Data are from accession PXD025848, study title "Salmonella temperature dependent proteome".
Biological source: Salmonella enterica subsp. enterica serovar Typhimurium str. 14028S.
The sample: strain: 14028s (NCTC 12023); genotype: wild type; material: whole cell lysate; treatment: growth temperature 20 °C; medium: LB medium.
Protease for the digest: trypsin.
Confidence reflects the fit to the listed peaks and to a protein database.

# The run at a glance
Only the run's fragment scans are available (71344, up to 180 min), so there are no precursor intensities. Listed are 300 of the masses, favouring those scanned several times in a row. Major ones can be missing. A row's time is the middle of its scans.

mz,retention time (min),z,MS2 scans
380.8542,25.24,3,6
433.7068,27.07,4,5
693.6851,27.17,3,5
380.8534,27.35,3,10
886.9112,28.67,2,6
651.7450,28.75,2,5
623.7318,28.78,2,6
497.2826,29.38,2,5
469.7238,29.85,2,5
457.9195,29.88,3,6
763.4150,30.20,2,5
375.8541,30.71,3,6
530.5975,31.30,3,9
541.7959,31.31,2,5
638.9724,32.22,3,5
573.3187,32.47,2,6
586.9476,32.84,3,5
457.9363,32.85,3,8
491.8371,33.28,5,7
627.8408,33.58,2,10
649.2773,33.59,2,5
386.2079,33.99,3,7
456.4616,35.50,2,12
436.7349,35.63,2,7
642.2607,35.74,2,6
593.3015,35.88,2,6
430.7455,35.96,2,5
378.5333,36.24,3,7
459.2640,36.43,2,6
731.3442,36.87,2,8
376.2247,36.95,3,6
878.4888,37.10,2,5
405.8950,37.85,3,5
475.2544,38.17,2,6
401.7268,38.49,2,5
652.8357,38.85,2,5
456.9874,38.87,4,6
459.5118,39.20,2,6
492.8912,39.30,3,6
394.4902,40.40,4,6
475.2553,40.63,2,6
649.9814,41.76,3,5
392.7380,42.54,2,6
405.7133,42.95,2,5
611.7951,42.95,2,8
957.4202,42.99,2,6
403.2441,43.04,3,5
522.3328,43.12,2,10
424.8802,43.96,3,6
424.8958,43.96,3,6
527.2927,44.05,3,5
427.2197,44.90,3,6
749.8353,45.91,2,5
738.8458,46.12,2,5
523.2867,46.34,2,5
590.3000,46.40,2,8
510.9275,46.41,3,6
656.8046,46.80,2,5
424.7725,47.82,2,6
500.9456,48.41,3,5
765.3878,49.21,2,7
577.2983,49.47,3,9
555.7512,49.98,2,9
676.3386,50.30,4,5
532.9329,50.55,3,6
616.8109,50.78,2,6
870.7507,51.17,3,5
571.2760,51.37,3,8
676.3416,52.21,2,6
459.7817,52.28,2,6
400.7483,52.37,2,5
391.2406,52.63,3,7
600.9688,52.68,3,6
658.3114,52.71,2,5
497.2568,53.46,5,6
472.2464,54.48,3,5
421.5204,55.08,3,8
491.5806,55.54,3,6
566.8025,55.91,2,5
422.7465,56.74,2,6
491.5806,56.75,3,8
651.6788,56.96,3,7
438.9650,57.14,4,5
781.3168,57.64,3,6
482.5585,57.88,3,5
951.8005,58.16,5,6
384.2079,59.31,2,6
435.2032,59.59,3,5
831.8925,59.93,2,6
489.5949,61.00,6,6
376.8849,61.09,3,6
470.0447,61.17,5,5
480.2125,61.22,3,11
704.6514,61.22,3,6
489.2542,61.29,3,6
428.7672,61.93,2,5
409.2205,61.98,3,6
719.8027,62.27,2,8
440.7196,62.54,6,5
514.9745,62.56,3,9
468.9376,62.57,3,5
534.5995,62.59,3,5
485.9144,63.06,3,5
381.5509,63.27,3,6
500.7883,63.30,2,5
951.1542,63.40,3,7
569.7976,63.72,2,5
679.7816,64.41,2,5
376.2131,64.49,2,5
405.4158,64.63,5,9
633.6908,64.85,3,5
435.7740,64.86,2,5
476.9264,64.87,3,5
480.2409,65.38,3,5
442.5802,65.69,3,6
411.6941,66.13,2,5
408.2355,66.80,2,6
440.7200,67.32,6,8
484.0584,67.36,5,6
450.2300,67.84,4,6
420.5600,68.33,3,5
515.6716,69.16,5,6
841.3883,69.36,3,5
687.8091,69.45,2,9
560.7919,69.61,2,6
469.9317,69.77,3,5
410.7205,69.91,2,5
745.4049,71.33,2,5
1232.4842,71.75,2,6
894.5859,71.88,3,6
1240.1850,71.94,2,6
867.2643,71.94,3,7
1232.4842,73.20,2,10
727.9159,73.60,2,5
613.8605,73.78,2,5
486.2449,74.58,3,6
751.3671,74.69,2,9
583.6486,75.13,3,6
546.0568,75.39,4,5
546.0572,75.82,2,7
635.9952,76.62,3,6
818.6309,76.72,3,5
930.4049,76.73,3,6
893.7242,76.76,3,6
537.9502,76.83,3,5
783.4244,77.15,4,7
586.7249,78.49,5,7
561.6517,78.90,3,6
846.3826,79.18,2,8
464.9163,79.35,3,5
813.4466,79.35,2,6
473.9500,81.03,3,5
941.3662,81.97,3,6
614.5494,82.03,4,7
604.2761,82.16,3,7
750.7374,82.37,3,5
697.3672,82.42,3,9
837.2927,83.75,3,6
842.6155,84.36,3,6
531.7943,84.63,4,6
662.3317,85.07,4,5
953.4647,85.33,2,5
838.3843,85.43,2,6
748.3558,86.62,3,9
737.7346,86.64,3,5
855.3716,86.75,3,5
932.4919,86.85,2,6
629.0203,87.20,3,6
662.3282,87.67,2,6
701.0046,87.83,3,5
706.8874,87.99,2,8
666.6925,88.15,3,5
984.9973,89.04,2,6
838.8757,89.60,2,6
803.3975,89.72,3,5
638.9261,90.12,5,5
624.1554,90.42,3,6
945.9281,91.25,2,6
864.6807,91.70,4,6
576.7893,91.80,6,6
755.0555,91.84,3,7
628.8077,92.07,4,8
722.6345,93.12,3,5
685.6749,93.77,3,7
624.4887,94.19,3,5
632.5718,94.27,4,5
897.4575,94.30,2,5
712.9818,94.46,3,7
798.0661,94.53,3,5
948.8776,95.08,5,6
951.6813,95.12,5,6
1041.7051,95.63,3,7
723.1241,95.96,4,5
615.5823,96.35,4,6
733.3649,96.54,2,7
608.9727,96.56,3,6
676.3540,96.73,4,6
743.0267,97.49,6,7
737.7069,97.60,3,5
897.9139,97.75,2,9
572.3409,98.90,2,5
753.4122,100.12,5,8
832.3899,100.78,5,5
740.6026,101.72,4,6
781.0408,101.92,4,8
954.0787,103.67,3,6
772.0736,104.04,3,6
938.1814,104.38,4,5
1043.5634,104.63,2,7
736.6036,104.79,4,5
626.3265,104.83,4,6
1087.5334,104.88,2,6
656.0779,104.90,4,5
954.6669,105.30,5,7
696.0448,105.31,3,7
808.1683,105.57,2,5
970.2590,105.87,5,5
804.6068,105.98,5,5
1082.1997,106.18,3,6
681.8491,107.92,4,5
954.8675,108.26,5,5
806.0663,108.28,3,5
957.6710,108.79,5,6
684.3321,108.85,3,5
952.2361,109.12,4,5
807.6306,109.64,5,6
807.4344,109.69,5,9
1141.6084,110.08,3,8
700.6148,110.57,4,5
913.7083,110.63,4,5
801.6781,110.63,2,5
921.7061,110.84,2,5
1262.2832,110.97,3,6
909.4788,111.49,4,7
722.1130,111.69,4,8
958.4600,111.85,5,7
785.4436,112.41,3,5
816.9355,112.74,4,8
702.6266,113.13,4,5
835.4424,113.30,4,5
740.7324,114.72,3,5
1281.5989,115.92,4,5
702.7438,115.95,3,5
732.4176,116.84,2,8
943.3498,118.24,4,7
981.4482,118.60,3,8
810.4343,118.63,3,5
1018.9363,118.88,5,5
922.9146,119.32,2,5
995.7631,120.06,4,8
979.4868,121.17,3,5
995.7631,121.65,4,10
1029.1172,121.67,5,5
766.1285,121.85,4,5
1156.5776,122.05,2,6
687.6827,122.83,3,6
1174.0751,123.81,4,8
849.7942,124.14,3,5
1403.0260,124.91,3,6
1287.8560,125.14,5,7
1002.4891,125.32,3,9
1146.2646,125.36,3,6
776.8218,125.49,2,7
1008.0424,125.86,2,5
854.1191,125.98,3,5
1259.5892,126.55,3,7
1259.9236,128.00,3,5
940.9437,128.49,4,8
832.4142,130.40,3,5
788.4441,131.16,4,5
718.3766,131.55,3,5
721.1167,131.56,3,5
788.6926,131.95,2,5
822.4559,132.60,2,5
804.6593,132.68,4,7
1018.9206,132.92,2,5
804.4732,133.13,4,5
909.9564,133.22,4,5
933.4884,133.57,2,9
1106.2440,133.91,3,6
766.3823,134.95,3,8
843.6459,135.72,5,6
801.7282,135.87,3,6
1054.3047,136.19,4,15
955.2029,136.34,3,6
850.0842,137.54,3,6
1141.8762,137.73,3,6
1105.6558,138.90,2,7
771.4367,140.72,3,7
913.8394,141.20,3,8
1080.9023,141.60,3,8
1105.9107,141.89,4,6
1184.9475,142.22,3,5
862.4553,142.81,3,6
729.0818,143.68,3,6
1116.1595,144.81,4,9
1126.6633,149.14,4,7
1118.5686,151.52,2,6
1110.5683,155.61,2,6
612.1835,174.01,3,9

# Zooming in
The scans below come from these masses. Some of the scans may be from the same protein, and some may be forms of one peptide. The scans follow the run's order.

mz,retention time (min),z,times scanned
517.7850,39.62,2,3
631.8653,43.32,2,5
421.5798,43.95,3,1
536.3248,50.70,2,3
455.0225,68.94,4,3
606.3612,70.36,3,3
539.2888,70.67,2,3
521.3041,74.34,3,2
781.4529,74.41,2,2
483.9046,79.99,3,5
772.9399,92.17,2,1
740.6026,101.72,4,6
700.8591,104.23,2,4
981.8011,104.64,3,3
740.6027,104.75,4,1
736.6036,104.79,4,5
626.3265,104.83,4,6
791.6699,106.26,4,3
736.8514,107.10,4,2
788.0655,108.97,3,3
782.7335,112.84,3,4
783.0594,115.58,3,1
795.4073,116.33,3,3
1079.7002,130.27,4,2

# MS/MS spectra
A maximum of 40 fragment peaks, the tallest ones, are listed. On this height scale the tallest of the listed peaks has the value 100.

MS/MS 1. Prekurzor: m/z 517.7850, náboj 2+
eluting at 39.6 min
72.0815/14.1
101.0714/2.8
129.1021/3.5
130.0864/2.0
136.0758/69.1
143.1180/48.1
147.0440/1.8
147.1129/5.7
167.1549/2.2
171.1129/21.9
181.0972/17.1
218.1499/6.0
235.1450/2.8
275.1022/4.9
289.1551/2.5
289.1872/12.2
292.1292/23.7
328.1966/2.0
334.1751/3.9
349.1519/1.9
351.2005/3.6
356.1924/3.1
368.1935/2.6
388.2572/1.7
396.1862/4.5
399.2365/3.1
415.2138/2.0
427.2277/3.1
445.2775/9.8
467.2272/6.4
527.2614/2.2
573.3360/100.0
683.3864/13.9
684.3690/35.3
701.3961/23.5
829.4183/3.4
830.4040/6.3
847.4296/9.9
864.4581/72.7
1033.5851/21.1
Interpreted peaks:
- 573.3360: y7
- 864.4581: y9
- 136.0758: imm. Y
- 143.1180: a2
- 684.3690: y8-NH3
- 292.1292: int YQ
- 701.3961: y8
- 171.1129: b2
- 72.0815: imm. V
- 289.1872: y3
- 847.4296: y9-NH3
- 445.2775: y5
- 218.1499: y2
- 147.1129: y1
- 334.1751: b3
- 351.2005: y8 2+
- 129.1021: y1-H2O
- 101.0714: imm. Q
- 130.0864: y1-NH3
- 349.1519: int YQG
- 388.2572: y4
Best match: AVYQGAGVAAK (confident, 99%)
Protein: Dipeptide transport protein (dppA, A0A0F6B8B4)

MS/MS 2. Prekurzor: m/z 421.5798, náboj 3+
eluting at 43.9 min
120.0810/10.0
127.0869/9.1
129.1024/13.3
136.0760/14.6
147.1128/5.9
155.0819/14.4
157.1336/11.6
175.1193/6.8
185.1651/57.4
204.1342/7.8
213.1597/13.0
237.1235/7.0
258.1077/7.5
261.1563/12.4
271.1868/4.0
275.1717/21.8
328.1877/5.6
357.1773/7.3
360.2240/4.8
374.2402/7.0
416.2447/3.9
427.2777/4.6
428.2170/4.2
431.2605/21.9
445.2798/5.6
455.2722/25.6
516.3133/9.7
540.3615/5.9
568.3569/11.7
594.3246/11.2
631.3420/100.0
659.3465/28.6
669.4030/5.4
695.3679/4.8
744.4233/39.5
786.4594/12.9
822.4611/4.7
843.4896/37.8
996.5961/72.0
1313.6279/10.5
Interpreted peaks:
- 455.2722: b4
- 431.2605: y4
- 136.0760: imm. Y
- 129.1024: y1-H2O
- 261.1563: y2
- 568.3569: b5
- 594.3246: y5
- 120.0810: b2-NH3 2+
- 540.3615: a5
- 147.1128: y1
- 669.4030: b6
- 360.2240: y3
- 695.3679: y6
- 427.2777: a4
Best match: VRQALTYAVNK (confident, 99%)
Protein: Dipeptide transport protein (dppA, A0A0F6B8B4)

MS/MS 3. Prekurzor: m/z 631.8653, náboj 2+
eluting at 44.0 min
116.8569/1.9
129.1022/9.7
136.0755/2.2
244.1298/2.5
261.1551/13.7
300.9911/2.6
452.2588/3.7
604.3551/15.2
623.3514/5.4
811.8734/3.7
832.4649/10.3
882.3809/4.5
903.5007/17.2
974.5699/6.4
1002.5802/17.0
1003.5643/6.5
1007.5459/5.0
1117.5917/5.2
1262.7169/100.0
Interpreted peaks:
- 1262.7169: precursor
- 903.5007: b8
- 1002.5802: b9
- 261.1551: y2
- 832.4649: b7
- 129.1022: y1-H2O
- 974.5699: a9
- 623.3514: precursor-NH3 2+
- 1007.5459: y9
- 452.2588: b8 2+
- 244.1298: y2-NH3
- 136.0755: imm. Y
Best match: VRQALTYAVNK (fairly confident, 90%)
Protein: Dipeptide transport protein (dppA, A0A0F6B8B4)

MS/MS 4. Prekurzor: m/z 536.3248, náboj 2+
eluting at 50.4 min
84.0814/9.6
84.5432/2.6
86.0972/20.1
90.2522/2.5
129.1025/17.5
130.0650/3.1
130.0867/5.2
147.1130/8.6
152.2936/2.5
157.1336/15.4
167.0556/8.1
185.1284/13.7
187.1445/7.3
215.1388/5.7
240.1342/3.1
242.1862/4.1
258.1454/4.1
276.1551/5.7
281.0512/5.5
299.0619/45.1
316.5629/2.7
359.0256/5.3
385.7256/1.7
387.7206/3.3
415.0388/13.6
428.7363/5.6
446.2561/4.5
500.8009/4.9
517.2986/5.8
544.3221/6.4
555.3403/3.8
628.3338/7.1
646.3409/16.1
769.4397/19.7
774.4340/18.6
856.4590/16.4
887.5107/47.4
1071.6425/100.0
Interpreted peaks:
- 1071.6425: precursor
- 887.5107: y8
- 86.0972: imm. L/I
- 774.4340: y7
- 129.1025: y1-H2O
- 646.3409: y6
- 157.1336: a2
- 185.1284: b2
- 84.0814: imm. K-NH3
- 147.1130: y1
- 628.3338: y6-H2O
- 517.2986: y5
- 276.1551: y2
- 130.0867: y1-NH3
- 500.8009: y9 2+
- 446.2561: y4
- 258.1454: y2-H2O
- 555.3403: b5
- 387.7206: y7 2+
Best match: ALLKEAGLEK (confident, 99%)
Protein: Dipeptide transport protein (dppA, A0A0F6B8B4)

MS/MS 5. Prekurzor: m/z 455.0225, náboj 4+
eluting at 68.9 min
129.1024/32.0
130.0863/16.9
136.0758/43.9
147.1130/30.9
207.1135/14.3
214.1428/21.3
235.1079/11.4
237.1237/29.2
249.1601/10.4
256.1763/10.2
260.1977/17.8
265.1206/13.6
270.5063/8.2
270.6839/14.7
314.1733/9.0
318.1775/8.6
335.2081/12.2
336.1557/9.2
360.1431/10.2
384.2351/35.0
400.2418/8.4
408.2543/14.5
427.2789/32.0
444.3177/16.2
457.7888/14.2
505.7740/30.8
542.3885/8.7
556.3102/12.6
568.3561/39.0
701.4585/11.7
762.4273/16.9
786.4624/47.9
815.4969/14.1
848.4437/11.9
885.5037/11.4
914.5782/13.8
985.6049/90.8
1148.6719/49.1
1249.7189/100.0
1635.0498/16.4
Relative to scan 2, this peptide measures about 554.34 Da heavier. Shared peaks include that scan's b5 and y1. Shifted by that mass: scan 2's y2 to 815.4969 (y7 here), y3 to 914.5782 (y8 here), y4 to 985.6049 (y9 here), y5 to 1148.6719 (y10 here), y6 to 1249.7189 (y11 here).
Interpreted peaks:
- 1249.7189: y11
- 985.6049: y9
- 1148.6719: y10
- 136.0758: imm. Y
- 568.3561: b5
- 384.2351: b3
- 129.1024: y1-H2O
- 147.1130: y1
- 237.1237: int TY-CO
- 260.1977: y2
- 130.0863: y1-NH3
- 444.3177: y4
- 408.2543: y7 2+
- 207.1135: int YA-CO
- 457.7888: y8 2+
- 815.4969: y7
- 914.5782: y8
- 265.1206: int TY
- 335.2081: b6 2+
- 701.4585: y6
- 885.5037: b8-H2O
- 235.1079: int YA
- 256.1763: b2
- 336.1557: int TYA
- 314.1733: int EAI
Best match: VRQALTYAVNKEAIIK (confident, 99%)
Protein: Dipeptide transport protein (dppA, A0A0F6B8B4)

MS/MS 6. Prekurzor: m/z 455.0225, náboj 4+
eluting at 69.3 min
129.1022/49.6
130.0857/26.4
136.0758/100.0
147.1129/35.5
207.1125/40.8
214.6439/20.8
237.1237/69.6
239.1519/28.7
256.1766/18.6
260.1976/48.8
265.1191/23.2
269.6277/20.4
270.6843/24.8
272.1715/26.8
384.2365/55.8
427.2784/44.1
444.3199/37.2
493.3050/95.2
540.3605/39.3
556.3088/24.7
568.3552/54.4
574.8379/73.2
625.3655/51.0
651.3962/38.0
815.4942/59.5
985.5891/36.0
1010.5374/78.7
The same precursor as scan 5 and at about the same time. The peaks in common include that scan's b2, b3, b5, y1, y2, y4 and y7.
Interpreted peaks:
- 136.0758: imm. Y
- 493.3050: y9 2+
- 574.8379: y10 2+
- 237.1237: int TY-CO
- 815.4942: y7
- 384.2365: b3
- 568.3552: b5
- 625.3655: y11 2+
- 129.1022: y1-H2O
- 260.1976: y2
- 540.3605: a5
- 651.3962: b6-H2O
- 444.3199: y4
- 147.1129: y1
- 239.1519: b2-NH3
- 130.0857: y1-NH3
- 265.1191: int TY
- 256.1766: b2
Best match: VRQALTYAVNKEAIIK (confident, 99%)
Protein: Dipeptide transport protein (dppA, A0A0F6B8B4)

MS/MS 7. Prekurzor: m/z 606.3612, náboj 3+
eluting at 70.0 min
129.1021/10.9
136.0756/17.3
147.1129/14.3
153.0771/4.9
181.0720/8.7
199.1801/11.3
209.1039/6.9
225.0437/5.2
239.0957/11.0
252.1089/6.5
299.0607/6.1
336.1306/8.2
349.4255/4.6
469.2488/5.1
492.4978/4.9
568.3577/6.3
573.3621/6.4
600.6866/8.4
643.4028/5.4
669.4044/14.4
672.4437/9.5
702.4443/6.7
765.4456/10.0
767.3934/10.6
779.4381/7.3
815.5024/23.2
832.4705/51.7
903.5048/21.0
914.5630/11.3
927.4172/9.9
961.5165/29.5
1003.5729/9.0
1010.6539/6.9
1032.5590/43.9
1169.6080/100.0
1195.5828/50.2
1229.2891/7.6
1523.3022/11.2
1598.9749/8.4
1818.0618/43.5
The same neutral mass as scan 5, in a different charge state. Shared peaks include that scan's b5, y1, y7 and y8.
Interpreted peaks:
- 832.4705: b7
- 815.5024: y7
- 903.5048: b8
- 136.0756: imm. Y
- 669.4044: b6
- 147.1129: y1
- 914.5630: y8
- 129.1021: y1-H2O
- 600.6866: precursor-NH3 3+
- 779.4381: b14 2+
- 573.3621: y5
- 568.3577: b5
Best match: VRQALTYAVNKEAIIK (confident, 99%)
Protein: Dipeptide transport protein (dppA, A0A0F6B8B4)

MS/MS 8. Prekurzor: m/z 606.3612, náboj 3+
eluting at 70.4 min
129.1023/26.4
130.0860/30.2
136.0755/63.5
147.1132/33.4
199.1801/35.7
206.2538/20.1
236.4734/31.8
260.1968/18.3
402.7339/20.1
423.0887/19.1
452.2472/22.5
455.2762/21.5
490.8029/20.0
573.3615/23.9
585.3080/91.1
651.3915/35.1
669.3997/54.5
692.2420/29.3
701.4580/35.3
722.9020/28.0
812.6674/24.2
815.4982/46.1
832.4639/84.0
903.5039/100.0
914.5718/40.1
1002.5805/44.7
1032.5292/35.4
The same precursor as scan 7 and at about the same time. The peaks in common include scan 7's b6, b7, b8, y1, y5, y7 and y8.
Interpreted peaks:
- 903.5039: b8
- 832.4639: b7
- 136.0755: imm. Y
- 669.3997: b6
- 815.4982: y7
- 1002.5805: b9
- 914.5718: y8
- 701.4580: y6
- 651.3915: b6-H2O
- 147.1132: y1
- 130.0860: y1-NH3
- 722.9020: b13 2+
- 129.1023: y1-H2O
- 573.3615: y5
- 455.2762: b4
- 260.1968: y2
Best match: VRQALTYAVNKEAIIK (confident, 99%)
Protein: Dipeptide transport protein (dppA, A0A0F6B8B4)

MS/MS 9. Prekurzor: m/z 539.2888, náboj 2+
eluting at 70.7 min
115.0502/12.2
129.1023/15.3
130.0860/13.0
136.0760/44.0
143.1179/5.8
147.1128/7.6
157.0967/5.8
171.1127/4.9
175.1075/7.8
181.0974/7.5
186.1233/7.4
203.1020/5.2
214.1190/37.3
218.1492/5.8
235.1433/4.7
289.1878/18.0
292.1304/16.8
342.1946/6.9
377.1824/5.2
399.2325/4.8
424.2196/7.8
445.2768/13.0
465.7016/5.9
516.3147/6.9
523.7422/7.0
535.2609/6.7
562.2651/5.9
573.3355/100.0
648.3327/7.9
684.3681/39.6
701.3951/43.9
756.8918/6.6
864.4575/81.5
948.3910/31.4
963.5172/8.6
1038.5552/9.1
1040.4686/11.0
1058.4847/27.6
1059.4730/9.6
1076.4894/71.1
Against scan 1, the neutral mass is about 43.01 Da heavier. The peaks in common include that scan's y1, y2, y3, y5, y7, y8 and y9. Moved by the same mass: scan 1's b2 to 214.1190, b3 to 377.1824.
Interpreted peaks:
- 573.3355: y7
- 864.4575: y9
- 136.0760: imm. Y
- 701.3951: y8
- 684.3681: y8-NH3
- 214.1190: b2
- 289.1878: y3
- 292.1304: int YQ
- 129.1023: y1-H2O
- 445.2768: y5
- 130.0860: y1-NH3
- 115.0502: b1
- 963.5172: y10
- 424.2196: y9-NH3 2+
- 147.1128: y1
- 186.1233: a2
- 516.3147: y6
- 562.2651: b5
- 218.1492: y2
- 143.1179: int VA-CO
- 157.0967: int GV
- 377.1824: b3
- 171.1127: int VA
Best match: [Carbamyl]-AVYQGAGVAAK (fairly confident, 90%)
Protein: Dipeptide transport protein (dppA, A0A0F6B8B4)

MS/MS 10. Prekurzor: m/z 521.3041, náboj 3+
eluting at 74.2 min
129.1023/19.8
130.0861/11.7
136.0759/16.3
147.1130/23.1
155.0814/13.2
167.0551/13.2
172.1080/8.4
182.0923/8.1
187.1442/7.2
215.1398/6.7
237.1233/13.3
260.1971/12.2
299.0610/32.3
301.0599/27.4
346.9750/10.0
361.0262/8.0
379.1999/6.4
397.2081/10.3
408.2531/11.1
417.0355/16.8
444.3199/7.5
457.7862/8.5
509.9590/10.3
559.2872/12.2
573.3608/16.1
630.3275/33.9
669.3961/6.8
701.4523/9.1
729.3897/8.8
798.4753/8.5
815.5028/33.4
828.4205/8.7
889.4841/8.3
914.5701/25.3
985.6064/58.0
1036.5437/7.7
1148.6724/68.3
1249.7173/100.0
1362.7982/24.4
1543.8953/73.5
Compared with scan 5, the neutral mass is about 255.17 Da lighter. The peaks in common include that scan's y6, y7, y7 2+, y8, y8 2+, y9, y10 and y11.
Interpreted peaks:
- 1249.7173: y11
- 1148.6724: y10
- 985.6064: y9
- 630.3275: b6-H2O
- 815.5028: y7
- 914.5701: y8
- 1362.7982: y12
- 147.1130: y1
- 129.1023: y1-H2O
- 136.0759: imm. Y
- 573.3608: y5
- 559.2872: b5-H2O
- 260.1971: y2
- 130.0861: y1-NH3
- 408.2531: y7 2+
- 397.2081: b4-NH3
- 701.4523: y6
- 729.3897: b7-H2O
- 457.7862: y8 2+
- 798.4753: y7-NH3
- 172.1080: a2
- 182.0923: b2-H2O
- 444.3199: y4
- 187.1442: y3 2+
- 215.1398: int LT
Best match: QALTYAVNKEAIIK (confident, 99%)
Protein: Dipeptide transport protein (dppA, A0A0F6B8B4)

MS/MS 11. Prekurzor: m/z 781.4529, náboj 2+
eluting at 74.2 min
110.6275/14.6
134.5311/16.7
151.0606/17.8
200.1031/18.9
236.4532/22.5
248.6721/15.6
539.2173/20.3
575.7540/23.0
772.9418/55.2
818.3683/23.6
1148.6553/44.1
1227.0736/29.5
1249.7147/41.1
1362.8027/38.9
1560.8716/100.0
The same neutral mass as scan 10, at another charge and at about the same time. Recurring here: that scan's y10, y11 and y12.
Interpreted peaks:
- 772.9418: precursor-NH3 2+
- 1148.6553: y10
- 1249.7147: y11
- 1362.8027: y12
- 200.1031: b2
Best match: QALTYAVNKEAIIK (tentative, 60%)
Protein: Dipeptide transport protein (dppA, A0A0F6B8B4), if the peptide is right

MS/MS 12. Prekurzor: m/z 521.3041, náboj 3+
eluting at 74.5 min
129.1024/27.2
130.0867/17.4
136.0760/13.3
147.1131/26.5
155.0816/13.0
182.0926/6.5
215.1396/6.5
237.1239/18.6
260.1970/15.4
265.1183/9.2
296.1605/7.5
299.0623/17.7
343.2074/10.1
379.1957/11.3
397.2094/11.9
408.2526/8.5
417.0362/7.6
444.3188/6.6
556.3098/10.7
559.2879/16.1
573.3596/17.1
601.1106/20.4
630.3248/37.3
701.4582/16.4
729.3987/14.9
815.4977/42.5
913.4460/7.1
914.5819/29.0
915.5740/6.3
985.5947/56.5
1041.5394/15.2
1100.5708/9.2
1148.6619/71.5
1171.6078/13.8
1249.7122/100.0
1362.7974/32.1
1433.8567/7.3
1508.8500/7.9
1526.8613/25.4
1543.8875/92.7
The same precursor as scan 10 and at about the same time. The peaks in common include that scan's y6, y7, y7 2+, y8, y9, y10, y11 and y12.
Interpreted peaks:
- 1249.7122: y11
- 1148.6619: y10
- 985.5947: y9
- 815.4977: y7
- 630.3248: b6-H2O
- 1362.7974: y12
- 914.5819: y8
- 129.1024: y1-H2O
- 147.1131: y1
- 237.1239: int TY-CO
- 130.0867: y1-NH3
- 573.3596: y5
- 701.4582: y6
- 559.2879: b5-H2O
- 260.1970: y2
- 729.3987: b7-H2O
- 1171.6078: b11-H2O
- 136.0760: imm. Y
- 397.2094: b4-NH3
- 1100.5708: b10-H2O
- 265.1183: int TY
- 408.2526: y7 2+
- 296.1605: b3-NH3
- 1433.8567: y13
- 444.3188: y4
- 215.1396: int LT
- 182.0926: b2-H2O
Best match: QALTYAVNKEAIIK (confident, 99%)
Protein: Dipeptide transport protein (dppA, A0A0F6B8B4)

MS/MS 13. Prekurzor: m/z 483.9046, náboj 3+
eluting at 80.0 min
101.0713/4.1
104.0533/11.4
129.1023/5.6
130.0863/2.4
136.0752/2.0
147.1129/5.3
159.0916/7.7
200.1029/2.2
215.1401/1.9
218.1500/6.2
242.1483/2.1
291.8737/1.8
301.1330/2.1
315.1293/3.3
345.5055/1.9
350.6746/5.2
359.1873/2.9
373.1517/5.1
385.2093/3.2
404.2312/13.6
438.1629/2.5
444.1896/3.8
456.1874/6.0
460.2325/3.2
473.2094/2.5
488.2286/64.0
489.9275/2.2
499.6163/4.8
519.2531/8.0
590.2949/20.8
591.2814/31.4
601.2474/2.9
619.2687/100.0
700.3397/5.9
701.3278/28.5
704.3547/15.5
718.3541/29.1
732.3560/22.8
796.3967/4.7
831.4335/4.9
Interpreted peaks:
- 619.2687: b5
- 488.2286: b4
- 718.3541: y6
- 701.3278: y6-NH3
- 732.3560: b6
- 590.2949: y5
- 704.3547: a6
- 404.2312: y3
- 104.0533: imm. M
- 519.2531: y4
- 159.0916: imm. W
- 218.1500: y2
- 700.3397: y6-H2O
- 129.1023: y1-H2O
- 147.1129: y1
- 350.6746: y6-H2O 2+
- 373.1517: int ADW
- 831.4335: y7
- 101.0713: imm. Q
- 444.1896: int ADWA
- 315.1293: int QAD
- 460.2325: a4
- 359.1873: b3
- 130.0863: y1-NH3
- 200.1029: int QA
- 301.1330: b5-H2O 2+
- 242.1483: int IQ
Best match: RMAEMIQADWAK (confident, 99%)
Protein: Dipeptide transport protein (dppA, A0A0F6B8B4)

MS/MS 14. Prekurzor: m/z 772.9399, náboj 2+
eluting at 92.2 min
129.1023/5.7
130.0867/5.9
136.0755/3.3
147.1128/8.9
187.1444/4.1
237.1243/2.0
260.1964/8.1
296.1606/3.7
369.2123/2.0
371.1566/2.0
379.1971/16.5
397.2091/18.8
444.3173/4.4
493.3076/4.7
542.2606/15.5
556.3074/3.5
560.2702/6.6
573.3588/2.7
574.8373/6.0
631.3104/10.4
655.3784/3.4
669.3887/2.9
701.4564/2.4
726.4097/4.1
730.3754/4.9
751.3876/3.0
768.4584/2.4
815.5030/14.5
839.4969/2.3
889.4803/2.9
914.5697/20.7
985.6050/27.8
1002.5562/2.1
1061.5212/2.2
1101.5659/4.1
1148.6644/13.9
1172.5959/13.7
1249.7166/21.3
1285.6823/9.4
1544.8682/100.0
Against scan 10, the neutral mass is about 17.03 Da lighter. The peaks in common include that scan's y4, y5, y6, y7, y8, y9, y10 and y11.
Interpreted peaks:
- 1544.8682: precursor
- 985.6050: y9
- 1249.7166: y11
- 914.5697: y8
- 397.2091: b4
- 379.1971: b4-H2O
- 542.2606: b5-H2O
- 815.5030: y7
- 1148.6644: y10
- 1172.5959: b11
- 631.3104: b6
- 1285.6823: b12
- 147.1128: y1
- 260.1964: y2
- 560.2702: b5
- 574.8373: y10 2+
- 130.0867: y1-NH3
- 129.1023: y1-H2O
- 730.3754: b7
- 493.3076: y9 2+
- 444.3173: y4
- 1101.5659: b10
- 296.1606: b3
- 136.0755: imm. Y
- 573.3588: y5
- 701.4564: y6
- 369.2123: a4
Best match: [Gln->pyro-Glu]-QALTYAVNKEAIIK (confident, 99%)
Protein: Dipeptide transport protein (dppA, A0A0F6B8B4)

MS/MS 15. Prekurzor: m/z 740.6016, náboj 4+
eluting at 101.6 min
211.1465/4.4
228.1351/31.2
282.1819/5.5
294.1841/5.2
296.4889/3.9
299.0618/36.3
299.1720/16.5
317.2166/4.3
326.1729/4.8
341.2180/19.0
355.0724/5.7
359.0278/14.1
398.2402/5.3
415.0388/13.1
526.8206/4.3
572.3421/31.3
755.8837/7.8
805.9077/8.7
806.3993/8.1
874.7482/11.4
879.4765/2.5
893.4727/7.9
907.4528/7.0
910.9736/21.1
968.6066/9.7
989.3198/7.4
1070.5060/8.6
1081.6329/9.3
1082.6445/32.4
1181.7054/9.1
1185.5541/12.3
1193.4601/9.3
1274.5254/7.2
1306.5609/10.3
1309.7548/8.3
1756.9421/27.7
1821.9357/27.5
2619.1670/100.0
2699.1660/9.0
Interpreted peaks:
- 2619.1670: y22
- 572.3421: y5
- 228.1351: b2
- 341.2180: b3
- 1185.5541: y10
- 1070.5060: y9
- 907.4528: y8
Best match: NLIPPTM[Oxidation]WGYNDDIKDYGYDPEKAK (fairly confident, 85%)
Protein: Dipeptide transport protein (dppA, A0A0F6B8B4)
Looks chimeric with: AVGAVNGPIAQAILGK (2+, m/z 739.94): b4 299.1720, y3 317.2166, b5 398.2402, y11 1081.6329

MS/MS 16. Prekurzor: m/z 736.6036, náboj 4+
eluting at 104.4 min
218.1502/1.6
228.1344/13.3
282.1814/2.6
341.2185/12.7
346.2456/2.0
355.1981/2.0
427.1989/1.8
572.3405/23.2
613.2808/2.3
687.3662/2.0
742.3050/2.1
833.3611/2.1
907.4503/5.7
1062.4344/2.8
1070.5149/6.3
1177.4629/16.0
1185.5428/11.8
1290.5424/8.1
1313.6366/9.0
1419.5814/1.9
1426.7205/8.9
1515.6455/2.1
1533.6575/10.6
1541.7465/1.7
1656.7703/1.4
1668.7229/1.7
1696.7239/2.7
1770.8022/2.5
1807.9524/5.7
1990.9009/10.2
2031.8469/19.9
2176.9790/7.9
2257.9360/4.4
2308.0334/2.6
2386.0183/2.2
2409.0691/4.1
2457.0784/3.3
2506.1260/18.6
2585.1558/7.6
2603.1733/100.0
Compared with scan 15, this peptide measures about 15.99 Da lighter. The peaks in common include that scan's b2, b3, y5, y8, y9 and y10. Shifted by that mass: scan 15's y22 to 2603.1733.
Interpreted peaks:
- 2603.1733: y22
- 572.3405: y5
- 2506.1260: y21
- 228.1344: b2
- 341.2185: b3
- 1185.5428: y10
- 1990.9009: y17
- 1313.6366: y11
- 1426.7205: y12
- 2176.9790: y18
- 2585.1558: y22-H2O
- 1070.5149: y9
- 907.4503: y8
- 2409.0691: y20
- 2308.0334: y19
- 1770.8022: y15
- 613.2808: int PPTMW
- 355.1981: int PEK
- 687.3662: y6
- 346.2456: y3
- 427.1989: int PPTM
- 1541.7465: y13
- 218.1502: y2
- 1656.7703: y14
Best match: NLIPPTMWGYNDDIKDYGYDPEKAK (confident, 99%)
Protein: Dipeptide transport protein (dppA, A0A0F6B8B4)

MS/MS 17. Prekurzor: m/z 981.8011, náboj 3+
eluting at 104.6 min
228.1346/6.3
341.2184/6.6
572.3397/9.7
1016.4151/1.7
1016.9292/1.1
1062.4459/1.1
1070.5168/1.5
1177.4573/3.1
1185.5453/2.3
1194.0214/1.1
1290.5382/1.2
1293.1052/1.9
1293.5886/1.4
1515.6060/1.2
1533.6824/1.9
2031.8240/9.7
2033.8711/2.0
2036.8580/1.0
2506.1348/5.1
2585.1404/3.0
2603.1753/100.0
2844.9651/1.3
Same neutral mass as scan 16, in a different charge state and at about the same time. Shared peaks include scan 16's b2, b3, y5, y9, y10, y21 and y22.
Interpreted peaks:
- 2603.1753: y22
- 572.3397: y5
- 341.2184: b3
- 228.1346: b2
- 2506.1348: y21
- 1185.5453: y10
- 1070.5168: y9
- 1293.5886: y22-NH3 2+
Best match: NLIPPTMWGYNDDIKDYGYDPEKAK (fairly confident, 90%)
Protein: Dipeptide transport protein (dppA, A0A0F6B8B4)

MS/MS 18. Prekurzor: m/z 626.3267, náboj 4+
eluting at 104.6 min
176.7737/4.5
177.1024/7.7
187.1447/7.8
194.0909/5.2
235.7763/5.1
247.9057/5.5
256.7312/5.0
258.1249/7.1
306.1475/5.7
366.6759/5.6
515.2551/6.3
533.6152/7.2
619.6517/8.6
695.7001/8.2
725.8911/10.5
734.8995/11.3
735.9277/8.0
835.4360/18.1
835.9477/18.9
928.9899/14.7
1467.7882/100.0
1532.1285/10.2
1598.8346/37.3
Interpreted peaks:
- 1467.7882: y12
- 1598.8346: y13
- 835.4360: y14 2+
- 725.8911: y12-NH3 2+
- 177.1024: a2
- 533.6152: y13 3+
- 258.1249: int WA
- 306.1475: b3
Best match: GFTIDLWAMPVQRPYNPNARR (doubtful, 30%) / GFTLDLWAMPVQRPYNPNARR (doubtful, 30%)
Protein: Dipeptide transport protein (dppA, A0A0F6B8B4), if the peptide is right

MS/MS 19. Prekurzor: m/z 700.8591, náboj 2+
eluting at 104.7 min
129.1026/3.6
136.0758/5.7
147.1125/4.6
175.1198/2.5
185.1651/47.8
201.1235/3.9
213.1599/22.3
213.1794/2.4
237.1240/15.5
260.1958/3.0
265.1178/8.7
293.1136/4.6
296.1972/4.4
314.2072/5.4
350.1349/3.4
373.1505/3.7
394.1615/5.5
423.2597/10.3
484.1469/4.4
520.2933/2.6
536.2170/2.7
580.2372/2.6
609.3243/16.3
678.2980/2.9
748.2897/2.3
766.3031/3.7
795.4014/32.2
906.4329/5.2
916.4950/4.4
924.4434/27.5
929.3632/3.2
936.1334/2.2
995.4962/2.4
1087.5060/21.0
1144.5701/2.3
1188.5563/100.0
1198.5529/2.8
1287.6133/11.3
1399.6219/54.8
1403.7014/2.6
Interpreted peaks:
- 1188.5563: y9
- 185.1651: a2
- 795.4014: y6
- 924.4434: y7
- 213.1599: b2
- 1087.5060: y8
- 609.3243: y5
- 237.1240: int TY-CO
- 1287.6133: y10
- 423.2597: y3
- 265.1178: int TY
- 136.0758: imm. Y
- 394.1615: int TYE
- 314.2072: b3
- 906.4329: y7-H2O
- 293.1136: int YE
- 147.1125: y1
- 296.1972: b3-H2O
- 201.1235: int VT
- 373.1505: int EWG
- 129.1026: y1-H2O
- 350.1349: int GEY
- 260.1958: y2
- 536.2170: int YEWG
- 580.2372: int TYEW
Best match: IVTYEWGEYLK (confident, 99%)
Protein: Dipeptide transport protein (dppA, A0A0F6B8B4)

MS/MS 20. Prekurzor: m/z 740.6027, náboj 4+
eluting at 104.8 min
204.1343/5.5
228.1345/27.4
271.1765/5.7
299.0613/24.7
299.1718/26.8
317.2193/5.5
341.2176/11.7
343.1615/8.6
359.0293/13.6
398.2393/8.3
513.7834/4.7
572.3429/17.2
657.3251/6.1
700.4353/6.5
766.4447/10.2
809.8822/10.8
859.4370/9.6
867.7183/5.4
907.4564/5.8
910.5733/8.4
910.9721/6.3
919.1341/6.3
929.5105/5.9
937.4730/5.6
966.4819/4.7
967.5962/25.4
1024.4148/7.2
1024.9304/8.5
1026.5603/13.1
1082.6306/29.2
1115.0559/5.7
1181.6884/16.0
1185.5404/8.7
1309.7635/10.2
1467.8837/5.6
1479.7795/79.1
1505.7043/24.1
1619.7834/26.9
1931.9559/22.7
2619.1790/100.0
Same precursor as scan 15, but 3 min later. The peaks in common include scan 15's b2, b3, y5, y8, y10 and y22.
Interpreted peaks:
- 2619.1790: y22
- 228.1345: b2
- 572.3429: y5
- 341.2176: b3
- 1185.5404: y10
- 657.3251: y11 2+
- 907.4564: y8
Best match: NLIPPTM[Oxidation]WGYNDDIKDYGYDPEKAK (fairly confident, 85%)
Protein: Dipeptide transport protein (dppA, A0A0F6B8B4)

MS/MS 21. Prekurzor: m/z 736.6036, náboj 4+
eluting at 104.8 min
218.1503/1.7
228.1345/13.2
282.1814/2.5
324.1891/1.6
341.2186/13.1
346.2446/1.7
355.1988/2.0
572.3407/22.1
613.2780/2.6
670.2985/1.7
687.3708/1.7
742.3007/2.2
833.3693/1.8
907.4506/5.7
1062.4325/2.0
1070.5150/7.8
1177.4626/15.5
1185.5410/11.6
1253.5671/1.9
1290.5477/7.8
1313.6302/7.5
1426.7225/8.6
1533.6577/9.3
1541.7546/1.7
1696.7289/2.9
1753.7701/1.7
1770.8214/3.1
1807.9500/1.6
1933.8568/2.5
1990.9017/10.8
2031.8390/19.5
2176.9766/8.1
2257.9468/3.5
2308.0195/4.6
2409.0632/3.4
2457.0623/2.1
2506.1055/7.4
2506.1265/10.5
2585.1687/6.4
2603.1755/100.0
The same precursor as scan 16 and at about the same time. The peaks in common include that scan's y13, y15, y17, y18, y19, y20, y21 and y22.
Interpreted peaks:
- 2603.1755: y22
- 572.3407: y5
- 228.1345: b2
- 341.2186: b3
- 1185.5410: y10
- 1990.9017: y17
- 2506.1265: y21
- 1426.7225: y12
- 2176.9766: y18
- 1070.5150: y9
- 1313.6302: y11
- 2585.1687: y22-H2O
- 907.4506: y8
- 2308.0195: y19
- 2409.0632: y20
- 1770.8214: y15
- 613.2780: int PPTMW
- 355.1988: int PEK
- 1253.5671: y21 2+
- 670.2985: int PPTMWG
- 687.3708: y6
- 346.2446: y3
- 1541.7546: y13
- 218.1503: y2
- 324.1891: b3-NH3
Best match: NLIPPTMWGYNDDIKDYGYDPEKAK (confident, 99%)
Protein: Dipeptide transport protein (dppA, A0A0F6B8B4)

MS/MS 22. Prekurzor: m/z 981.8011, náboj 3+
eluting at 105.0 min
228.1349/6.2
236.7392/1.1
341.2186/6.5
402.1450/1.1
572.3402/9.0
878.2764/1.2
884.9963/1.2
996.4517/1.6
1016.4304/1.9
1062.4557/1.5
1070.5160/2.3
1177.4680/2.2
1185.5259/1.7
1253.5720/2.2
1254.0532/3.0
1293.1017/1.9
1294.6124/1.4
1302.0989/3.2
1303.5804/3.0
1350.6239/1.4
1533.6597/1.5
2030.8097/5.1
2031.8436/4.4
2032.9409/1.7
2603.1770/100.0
The same precursor as scan 17 and at about the same time. Recurring here: scan 17's b2, b3, y5, y9 and y22.
Interpreted peaks:
- 2603.1770: y22
- 572.3402: y5
- 341.2186: b3
- 228.1349: b2
- 1302.0989: y22 2+
- 1070.5160: y9
- 1253.5720: y21 2+
Best match: NLIPPTMWGYNDDIKDYGYDPEKAK (fairly confident, 90%)
Protein: Dipeptide transport protein (dppA, A0A0F6B8B4)

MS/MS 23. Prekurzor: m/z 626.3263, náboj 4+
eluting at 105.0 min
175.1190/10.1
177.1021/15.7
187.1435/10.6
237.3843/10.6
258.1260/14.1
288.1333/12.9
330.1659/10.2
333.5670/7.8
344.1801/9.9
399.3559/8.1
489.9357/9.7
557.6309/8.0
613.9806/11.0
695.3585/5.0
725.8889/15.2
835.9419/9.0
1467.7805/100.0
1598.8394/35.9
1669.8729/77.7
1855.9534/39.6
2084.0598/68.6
Interpreted peaks:
- 1467.7805: y12
- 1669.8729: y14
- 2084.0598: y17
- 1855.9534: y15
- 1598.8394: y13
- 177.1021: a2
- 725.8889: y12-NH3 2+
- 258.1260: int WA
- 288.1333: b3-H2O
- 330.1659: int TID
- 175.1190: y1
- 489.9357: y12 3+
- 695.3585: y17 3+
Best match: GFTIDLWAMPVQRPYNPNARR (tentative, 45%) / GFTLDLWAMPVQRPYNPNARR (tentative, 45%)
Protein: Dipeptide transport protein (dppA, A0A0F6B8B4)

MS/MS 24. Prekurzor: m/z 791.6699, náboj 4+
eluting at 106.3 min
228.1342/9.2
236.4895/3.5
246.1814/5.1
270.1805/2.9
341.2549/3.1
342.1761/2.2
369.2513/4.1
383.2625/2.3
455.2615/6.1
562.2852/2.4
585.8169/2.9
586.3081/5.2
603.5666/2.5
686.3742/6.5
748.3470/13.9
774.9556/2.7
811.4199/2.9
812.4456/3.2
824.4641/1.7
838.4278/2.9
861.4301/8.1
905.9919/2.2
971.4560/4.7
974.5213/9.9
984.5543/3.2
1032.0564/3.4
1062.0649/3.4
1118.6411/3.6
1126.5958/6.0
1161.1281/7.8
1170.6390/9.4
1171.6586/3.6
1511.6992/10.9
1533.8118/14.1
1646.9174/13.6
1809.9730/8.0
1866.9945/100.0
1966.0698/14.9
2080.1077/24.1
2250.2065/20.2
Interpreted peaks:
- 1866.9945: y16
- 2080.1077: y18
- 2250.2065: y20
- 1966.0698: y17
- 1533.8118: y13
- 1646.9174: y14
- 974.5213: y17-H2O 2+
- 228.1342: b2
- 1809.9730: y15
- 1161.1281: y21 2+
- 686.3742: y6
- 455.2615: b4
- 586.3081: b5
- 246.1814: y2
- 971.4560: b9
- 1032.0564: y18-NH3 2+
- 342.1761: b3
Best match: NINLMEQAGLNVGYLSYNVQKKPLDDVK (confident, 99%)
Protein: Dipeptide transport protein (dppA, A0A0F6B8B4)

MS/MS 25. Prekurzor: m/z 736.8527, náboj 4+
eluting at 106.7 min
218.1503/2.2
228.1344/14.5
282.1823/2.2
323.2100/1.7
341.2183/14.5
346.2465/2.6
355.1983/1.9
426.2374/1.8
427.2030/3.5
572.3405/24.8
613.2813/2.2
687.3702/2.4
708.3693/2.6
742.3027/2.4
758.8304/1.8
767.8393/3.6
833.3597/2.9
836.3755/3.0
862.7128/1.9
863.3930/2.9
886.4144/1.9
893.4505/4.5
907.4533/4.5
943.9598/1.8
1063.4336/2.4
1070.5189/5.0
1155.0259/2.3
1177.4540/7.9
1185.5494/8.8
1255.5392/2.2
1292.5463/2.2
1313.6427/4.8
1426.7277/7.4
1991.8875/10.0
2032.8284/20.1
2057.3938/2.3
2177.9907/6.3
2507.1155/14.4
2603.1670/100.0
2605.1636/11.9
Relative to scan 16, the neutral mass is about 1.00 Da heavier. Recurring here: that scan's y3, y5, y6, y8, y9, y10, y11 and y12. Moved by the same mass: that scan's y17 to 1991.8875, y18 to 2177.9907, y21 to 2507.1155.
Interpreted peaks:
- 572.3405: y5
- 341.2183: b3
- 228.1344: b2
- 2507.1155: y21
- 1991.8875: y17
- 1185.5494: y10
- 1426.7277: y12
- 2177.9907: y18
- 1070.5189: y9
- 1313.6427: y11
- 907.4533: y8
- 427.2030: int PPTM
- 836.3755: y21 3+
- 346.2465: y3
- 687.3702: y6
- 218.1503: y2
- 613.2813: int PPTMW
- 886.4144: y15 2+
- 355.1983: int PEK
- 426.2374: int PEKA
- 323.2100: b3-H2O
Best match: NLIPPTMWGYN[Deamidated]DDIKDYGYDPEKAK (fairly confident, 90%) / NLIPPTMWGYNDDIKDYGYDPEKAK picked at isotope +1 (doubtful, 5%)
Protein: Dipeptide transport protein (dppA, A0A0F6B8B4)

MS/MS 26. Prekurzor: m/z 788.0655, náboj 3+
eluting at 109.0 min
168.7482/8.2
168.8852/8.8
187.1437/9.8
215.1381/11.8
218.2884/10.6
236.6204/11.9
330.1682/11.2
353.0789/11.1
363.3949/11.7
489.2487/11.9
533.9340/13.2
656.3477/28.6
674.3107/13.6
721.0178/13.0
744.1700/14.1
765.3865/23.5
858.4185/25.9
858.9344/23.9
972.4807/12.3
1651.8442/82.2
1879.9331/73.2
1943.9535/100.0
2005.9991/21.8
Interpreted peaks:
- 1943.9535: y16
- 1651.8442: y14-CH4SO
- 656.3477: y11 2+
- 858.4185: y14 2+
- 765.3865: y13 2+
- 972.4807: y16 2+
- 330.1682: int TID
Best match: GFTIDLWAM[Oxidation]PVQRPYNPNAR (doubtful, 30%) / GFTLDLWAM[Oxidation]PVQRPYNPNAR (doubtful, 30%)
Protein: Dipeptide transport protein (dppA, A0A0F6B8B4), if the peptide is right

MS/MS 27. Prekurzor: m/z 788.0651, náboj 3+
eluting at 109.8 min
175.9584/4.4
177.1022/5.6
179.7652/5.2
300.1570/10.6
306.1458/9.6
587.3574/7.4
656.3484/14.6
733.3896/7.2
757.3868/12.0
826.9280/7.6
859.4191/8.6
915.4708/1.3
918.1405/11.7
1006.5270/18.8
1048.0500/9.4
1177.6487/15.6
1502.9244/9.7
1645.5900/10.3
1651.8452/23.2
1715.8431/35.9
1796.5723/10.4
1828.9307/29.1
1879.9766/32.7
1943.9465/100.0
Interpreted peaks:
- 1943.9465: y16
- 1715.8431: y14
- 1828.9307: y15
- 1651.8452: y14-CH4SO
- 656.3484: y11 2+
- 757.3868: b13-H2O 2+
- 306.1458: b3
- 177.1022: a2
Best match: GFTIDLWAM[Oxidation]PVQRPYNPNAR (tentative, 40%) / GFTLDLWAM[Oxidation]PVQRPYNPNAR (tentative, 40%) / GFTIDLW[Oxidation]AMPVQRPYNPNAR (doubtful, 10%)
Protein: Dipeptide transport protein (dppA, A0A0F6B8B4)

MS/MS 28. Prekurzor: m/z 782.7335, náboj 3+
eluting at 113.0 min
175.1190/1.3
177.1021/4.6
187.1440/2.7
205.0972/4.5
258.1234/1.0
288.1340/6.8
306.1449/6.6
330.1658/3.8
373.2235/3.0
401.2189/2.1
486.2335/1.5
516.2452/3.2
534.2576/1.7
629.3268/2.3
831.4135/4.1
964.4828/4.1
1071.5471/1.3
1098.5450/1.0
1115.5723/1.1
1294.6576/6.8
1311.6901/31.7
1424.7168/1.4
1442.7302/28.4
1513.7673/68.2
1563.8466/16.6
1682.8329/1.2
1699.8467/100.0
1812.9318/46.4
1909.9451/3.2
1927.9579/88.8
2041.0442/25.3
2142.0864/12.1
Interpreted peaks:
- 1699.8467: y14
- 1927.9579: y16
- 1513.7673: y13
- 1812.9318: y15
- 1311.6901: y11
- 1442.7302: y12
- 2041.0442: y17
- 2142.0864: y18
- 1294.6576: y11-NH3
- 288.1340: b3-H2O
- 306.1449: b3
- 177.1021: a2
- 205.0972: b2
- 831.4135: y7
- 964.4828: y16 2+
- 330.1658: int TID
- 516.2452: b5-H2O
- 1909.9451: y16-H2O
- 629.3268: b6-H2O
- 401.2189: b4-H2O
- 534.2576: b5
- 486.2335: int DLWA
- 1071.5471: y18 2+
- 175.1190: y1
- 1682.8329: y14-NH3
- 1115.5723: y9
- 1098.5450: y9-NH3
- 258.1234: int WA
Best match: GFTIDLWAMPVQRPYNPNAR (tentative, 50%) / GFTLDLWAMPVQRPYNPNAR (tentative, 50%)
Protein: Dipeptide transport protein (dppA, A0A0F6B8B4)

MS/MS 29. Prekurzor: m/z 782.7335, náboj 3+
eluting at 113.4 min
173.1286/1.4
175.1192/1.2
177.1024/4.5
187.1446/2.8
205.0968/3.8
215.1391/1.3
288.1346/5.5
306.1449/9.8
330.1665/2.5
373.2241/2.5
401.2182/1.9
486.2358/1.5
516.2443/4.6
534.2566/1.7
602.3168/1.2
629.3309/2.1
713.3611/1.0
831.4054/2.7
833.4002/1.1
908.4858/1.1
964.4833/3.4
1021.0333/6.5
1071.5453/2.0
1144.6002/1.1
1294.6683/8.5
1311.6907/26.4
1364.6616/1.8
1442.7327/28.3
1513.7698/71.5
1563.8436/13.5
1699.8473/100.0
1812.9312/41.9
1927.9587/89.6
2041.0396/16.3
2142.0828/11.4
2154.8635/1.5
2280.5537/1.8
Interpreted peaks:
- 1699.8473: y14
- 1927.9587: y16
- 1513.7698: y13
- 1812.9312: y15
- 1442.7327: y12
- 1311.6907: y11
- 2041.0396: y17
- 2142.0828: y18
- 306.1449: b3
- 1294.6683: y11-NH3
- 1021.0333: y17 2+
- 288.1346: b3-H2O
- 516.2443: b5-H2O
- 177.1024: a2
- 205.0968: b2
- 964.4833: y16 2+
- 187.1446: int TI-CO
- 831.4054: y7
- 330.1665: int TID
- 629.3309: b6-H2O
- 1071.5453: y18 2+
- 401.2182: b4-H2O
- 534.2566: b5
- 486.2358: int DLWA
- 215.1391: int TI
- 175.1192: y1
- 713.3611: y12-NH3 2+
Best match: GFTIDLWAMPVQRPYNPNAR (tentative, 50%) / GFTLDLWAMPVQRPYNPNAR (tentative, 50%)
Protein: Dipeptide transport protein (dppA, A0A0F6B8B4)

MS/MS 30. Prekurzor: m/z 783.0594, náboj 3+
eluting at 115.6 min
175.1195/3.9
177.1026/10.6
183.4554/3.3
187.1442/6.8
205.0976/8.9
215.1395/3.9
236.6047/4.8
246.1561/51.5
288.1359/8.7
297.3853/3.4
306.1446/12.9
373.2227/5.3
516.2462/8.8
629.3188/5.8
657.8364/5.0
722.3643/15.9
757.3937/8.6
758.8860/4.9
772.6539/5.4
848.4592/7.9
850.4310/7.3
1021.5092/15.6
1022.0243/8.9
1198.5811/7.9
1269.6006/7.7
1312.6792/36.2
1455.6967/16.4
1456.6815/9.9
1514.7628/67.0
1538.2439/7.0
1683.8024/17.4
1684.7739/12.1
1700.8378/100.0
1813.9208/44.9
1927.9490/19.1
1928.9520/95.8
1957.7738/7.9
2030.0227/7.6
Interpreted peaks:
- 1700.8378: y14
- 1928.9520: y16
- 1514.7628: y13
- 246.1561: y2
- 1813.9208: y15
- 1312.6792: y11
- 1683.8024: y14-NH3
- 722.3643: y12 2+
- 306.1446: b3
- 177.1026: a2
- 205.0976: b2
- 516.2462: b5-H2O
- 288.1359: b3-H2O
- 187.1442: int TI-CO
- 175.1195: y1
- 215.1395: int TI
Best match: GFTIDLWAMPVQRPYNPN[Deamidated]AR (fairly confident, 90%)
Protein: Dipeptide transport protein (dppA, A0A0F6B8B4)

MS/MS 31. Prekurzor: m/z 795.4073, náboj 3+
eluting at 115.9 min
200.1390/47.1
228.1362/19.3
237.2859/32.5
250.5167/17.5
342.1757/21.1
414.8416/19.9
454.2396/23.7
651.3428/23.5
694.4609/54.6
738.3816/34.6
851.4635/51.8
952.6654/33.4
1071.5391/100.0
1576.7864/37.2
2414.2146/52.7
Interpreted peaks:
- 1071.5391: y9
- 851.4635: y7
- 200.1390: a2
- 738.3816: y6
- 651.3428: y5
- 342.1757: b3
- 228.1362: b2
Best match: NINLM[Oxidation]EQAGLNVGYLSYNVQK (fairly confident, 90%)
Protein: Dipeptide transport protein (dppA, A0A0F6B8B4)

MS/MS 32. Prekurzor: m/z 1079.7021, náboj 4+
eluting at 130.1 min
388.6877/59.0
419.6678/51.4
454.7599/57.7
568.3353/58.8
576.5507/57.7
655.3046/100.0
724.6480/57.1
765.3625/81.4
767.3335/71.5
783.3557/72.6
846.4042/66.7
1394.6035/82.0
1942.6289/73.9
Interpreted peaks:
- 655.3046: y6
- 765.3625: y7-H2O
- 783.3557: y7
- 767.3335: b7
Best match: DGEHQTVMM[Oxidation]GWTGDNGDPDNFFATLFSC[Carbamidomethyl]DAAQQGSNYSK picked at isotope +1 (doubtful, 30%) / DGEHQTVM[Oxidation]MGWTGDNGDPDNFFATLFSC[Carbamidomethyl]DAAQQGSNYSK picked at isotope +1 (doubtful, 20%)
Protein: Dipeptide transport protein (dppA, A0A0F6B8B4), if the peptide is right

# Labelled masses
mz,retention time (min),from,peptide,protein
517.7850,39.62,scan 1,AVYQGAGVAAK,dppA
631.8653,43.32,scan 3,VRQALTYAVNK,dppA
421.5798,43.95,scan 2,VRQALTYAVNK,dppA
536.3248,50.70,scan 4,ALLKEAGLEK,dppA
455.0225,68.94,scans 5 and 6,VRQALTYAVNKEAIIK,dppA
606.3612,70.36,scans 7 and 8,VRQALTYAVNKEAIIK,dppA
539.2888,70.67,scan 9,[Carbamyl]-AVYQGAGVAAK,dppA
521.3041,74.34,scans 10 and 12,QALTYAVNKEAIIK,dppA
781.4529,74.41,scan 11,QALTYAVNKEAIIK (uncertain),"dppA, if the peptide is right"
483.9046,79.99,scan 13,RMAEMIQADWAK,dppA
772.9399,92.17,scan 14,[Gln->pyro-Glu]-QALTYAVNKEAIIK,dppA
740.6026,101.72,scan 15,NLIPPTM[Oxidation]WGYNDDIKDYGYDPEKAK,dppA
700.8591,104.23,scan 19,IVTYEWGEYLK,dppA
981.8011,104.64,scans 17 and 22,NLIPPTMWGYNDDIKDYGYDPEKAK,dppA
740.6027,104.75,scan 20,NLIPPTM[Oxidation]WGYNDDIKDYGYDPEKAK,dppA
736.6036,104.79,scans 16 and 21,NLIPPTMWGYNDDIKDYGYDPEKAK,dppA
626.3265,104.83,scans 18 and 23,GFTIDLWAMPVQRPYNPNARR (I or L uncertain),dppA
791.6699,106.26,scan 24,NINLMEQAGLNVGYLSYNVQKKPLDDVK,dppA
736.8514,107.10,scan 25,NLIPPTMWGYN[Deamidated]DDIKDYGYDPEKAK,dppA
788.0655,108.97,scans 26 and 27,GFTIDLWAM[Oxidation]PVQRPYNPNAR (site uncertain),dppA
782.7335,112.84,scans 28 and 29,GFTIDLWAMPVQRPYNPNAR (I or L uncertain),dppA
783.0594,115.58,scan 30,GFTIDLWAMPVQRPYNPN[Deamidated]AR,dppA
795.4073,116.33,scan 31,NINLM[Oxidation]EQAGLNVGYLSYNVQK,dppA
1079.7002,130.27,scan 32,DGEHQTVMM[Oxidation]GWTGDNGDPDNFFATLFSC[Carbamidomethyl]DAAQQGSNYSK picked at isotope +1 (only a guess),"dppA, if the peptide is right"

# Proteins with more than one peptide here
- Scans 1, 2, 3, 4, 5, 6, 7, 8, 9, 10, 12, 13, 14, 15, 16, 17, 19, 20, 21, 22, 23, 24, 25, 27, 28, 29, 30 and 31: 12 peptides of Dipeptide transport protein (dppA, A0A0F6B8B4). These scans cover residues 281-402 and 409-419 of its 535 residues. Scans 11, 18, 26 and 32 may belong here too.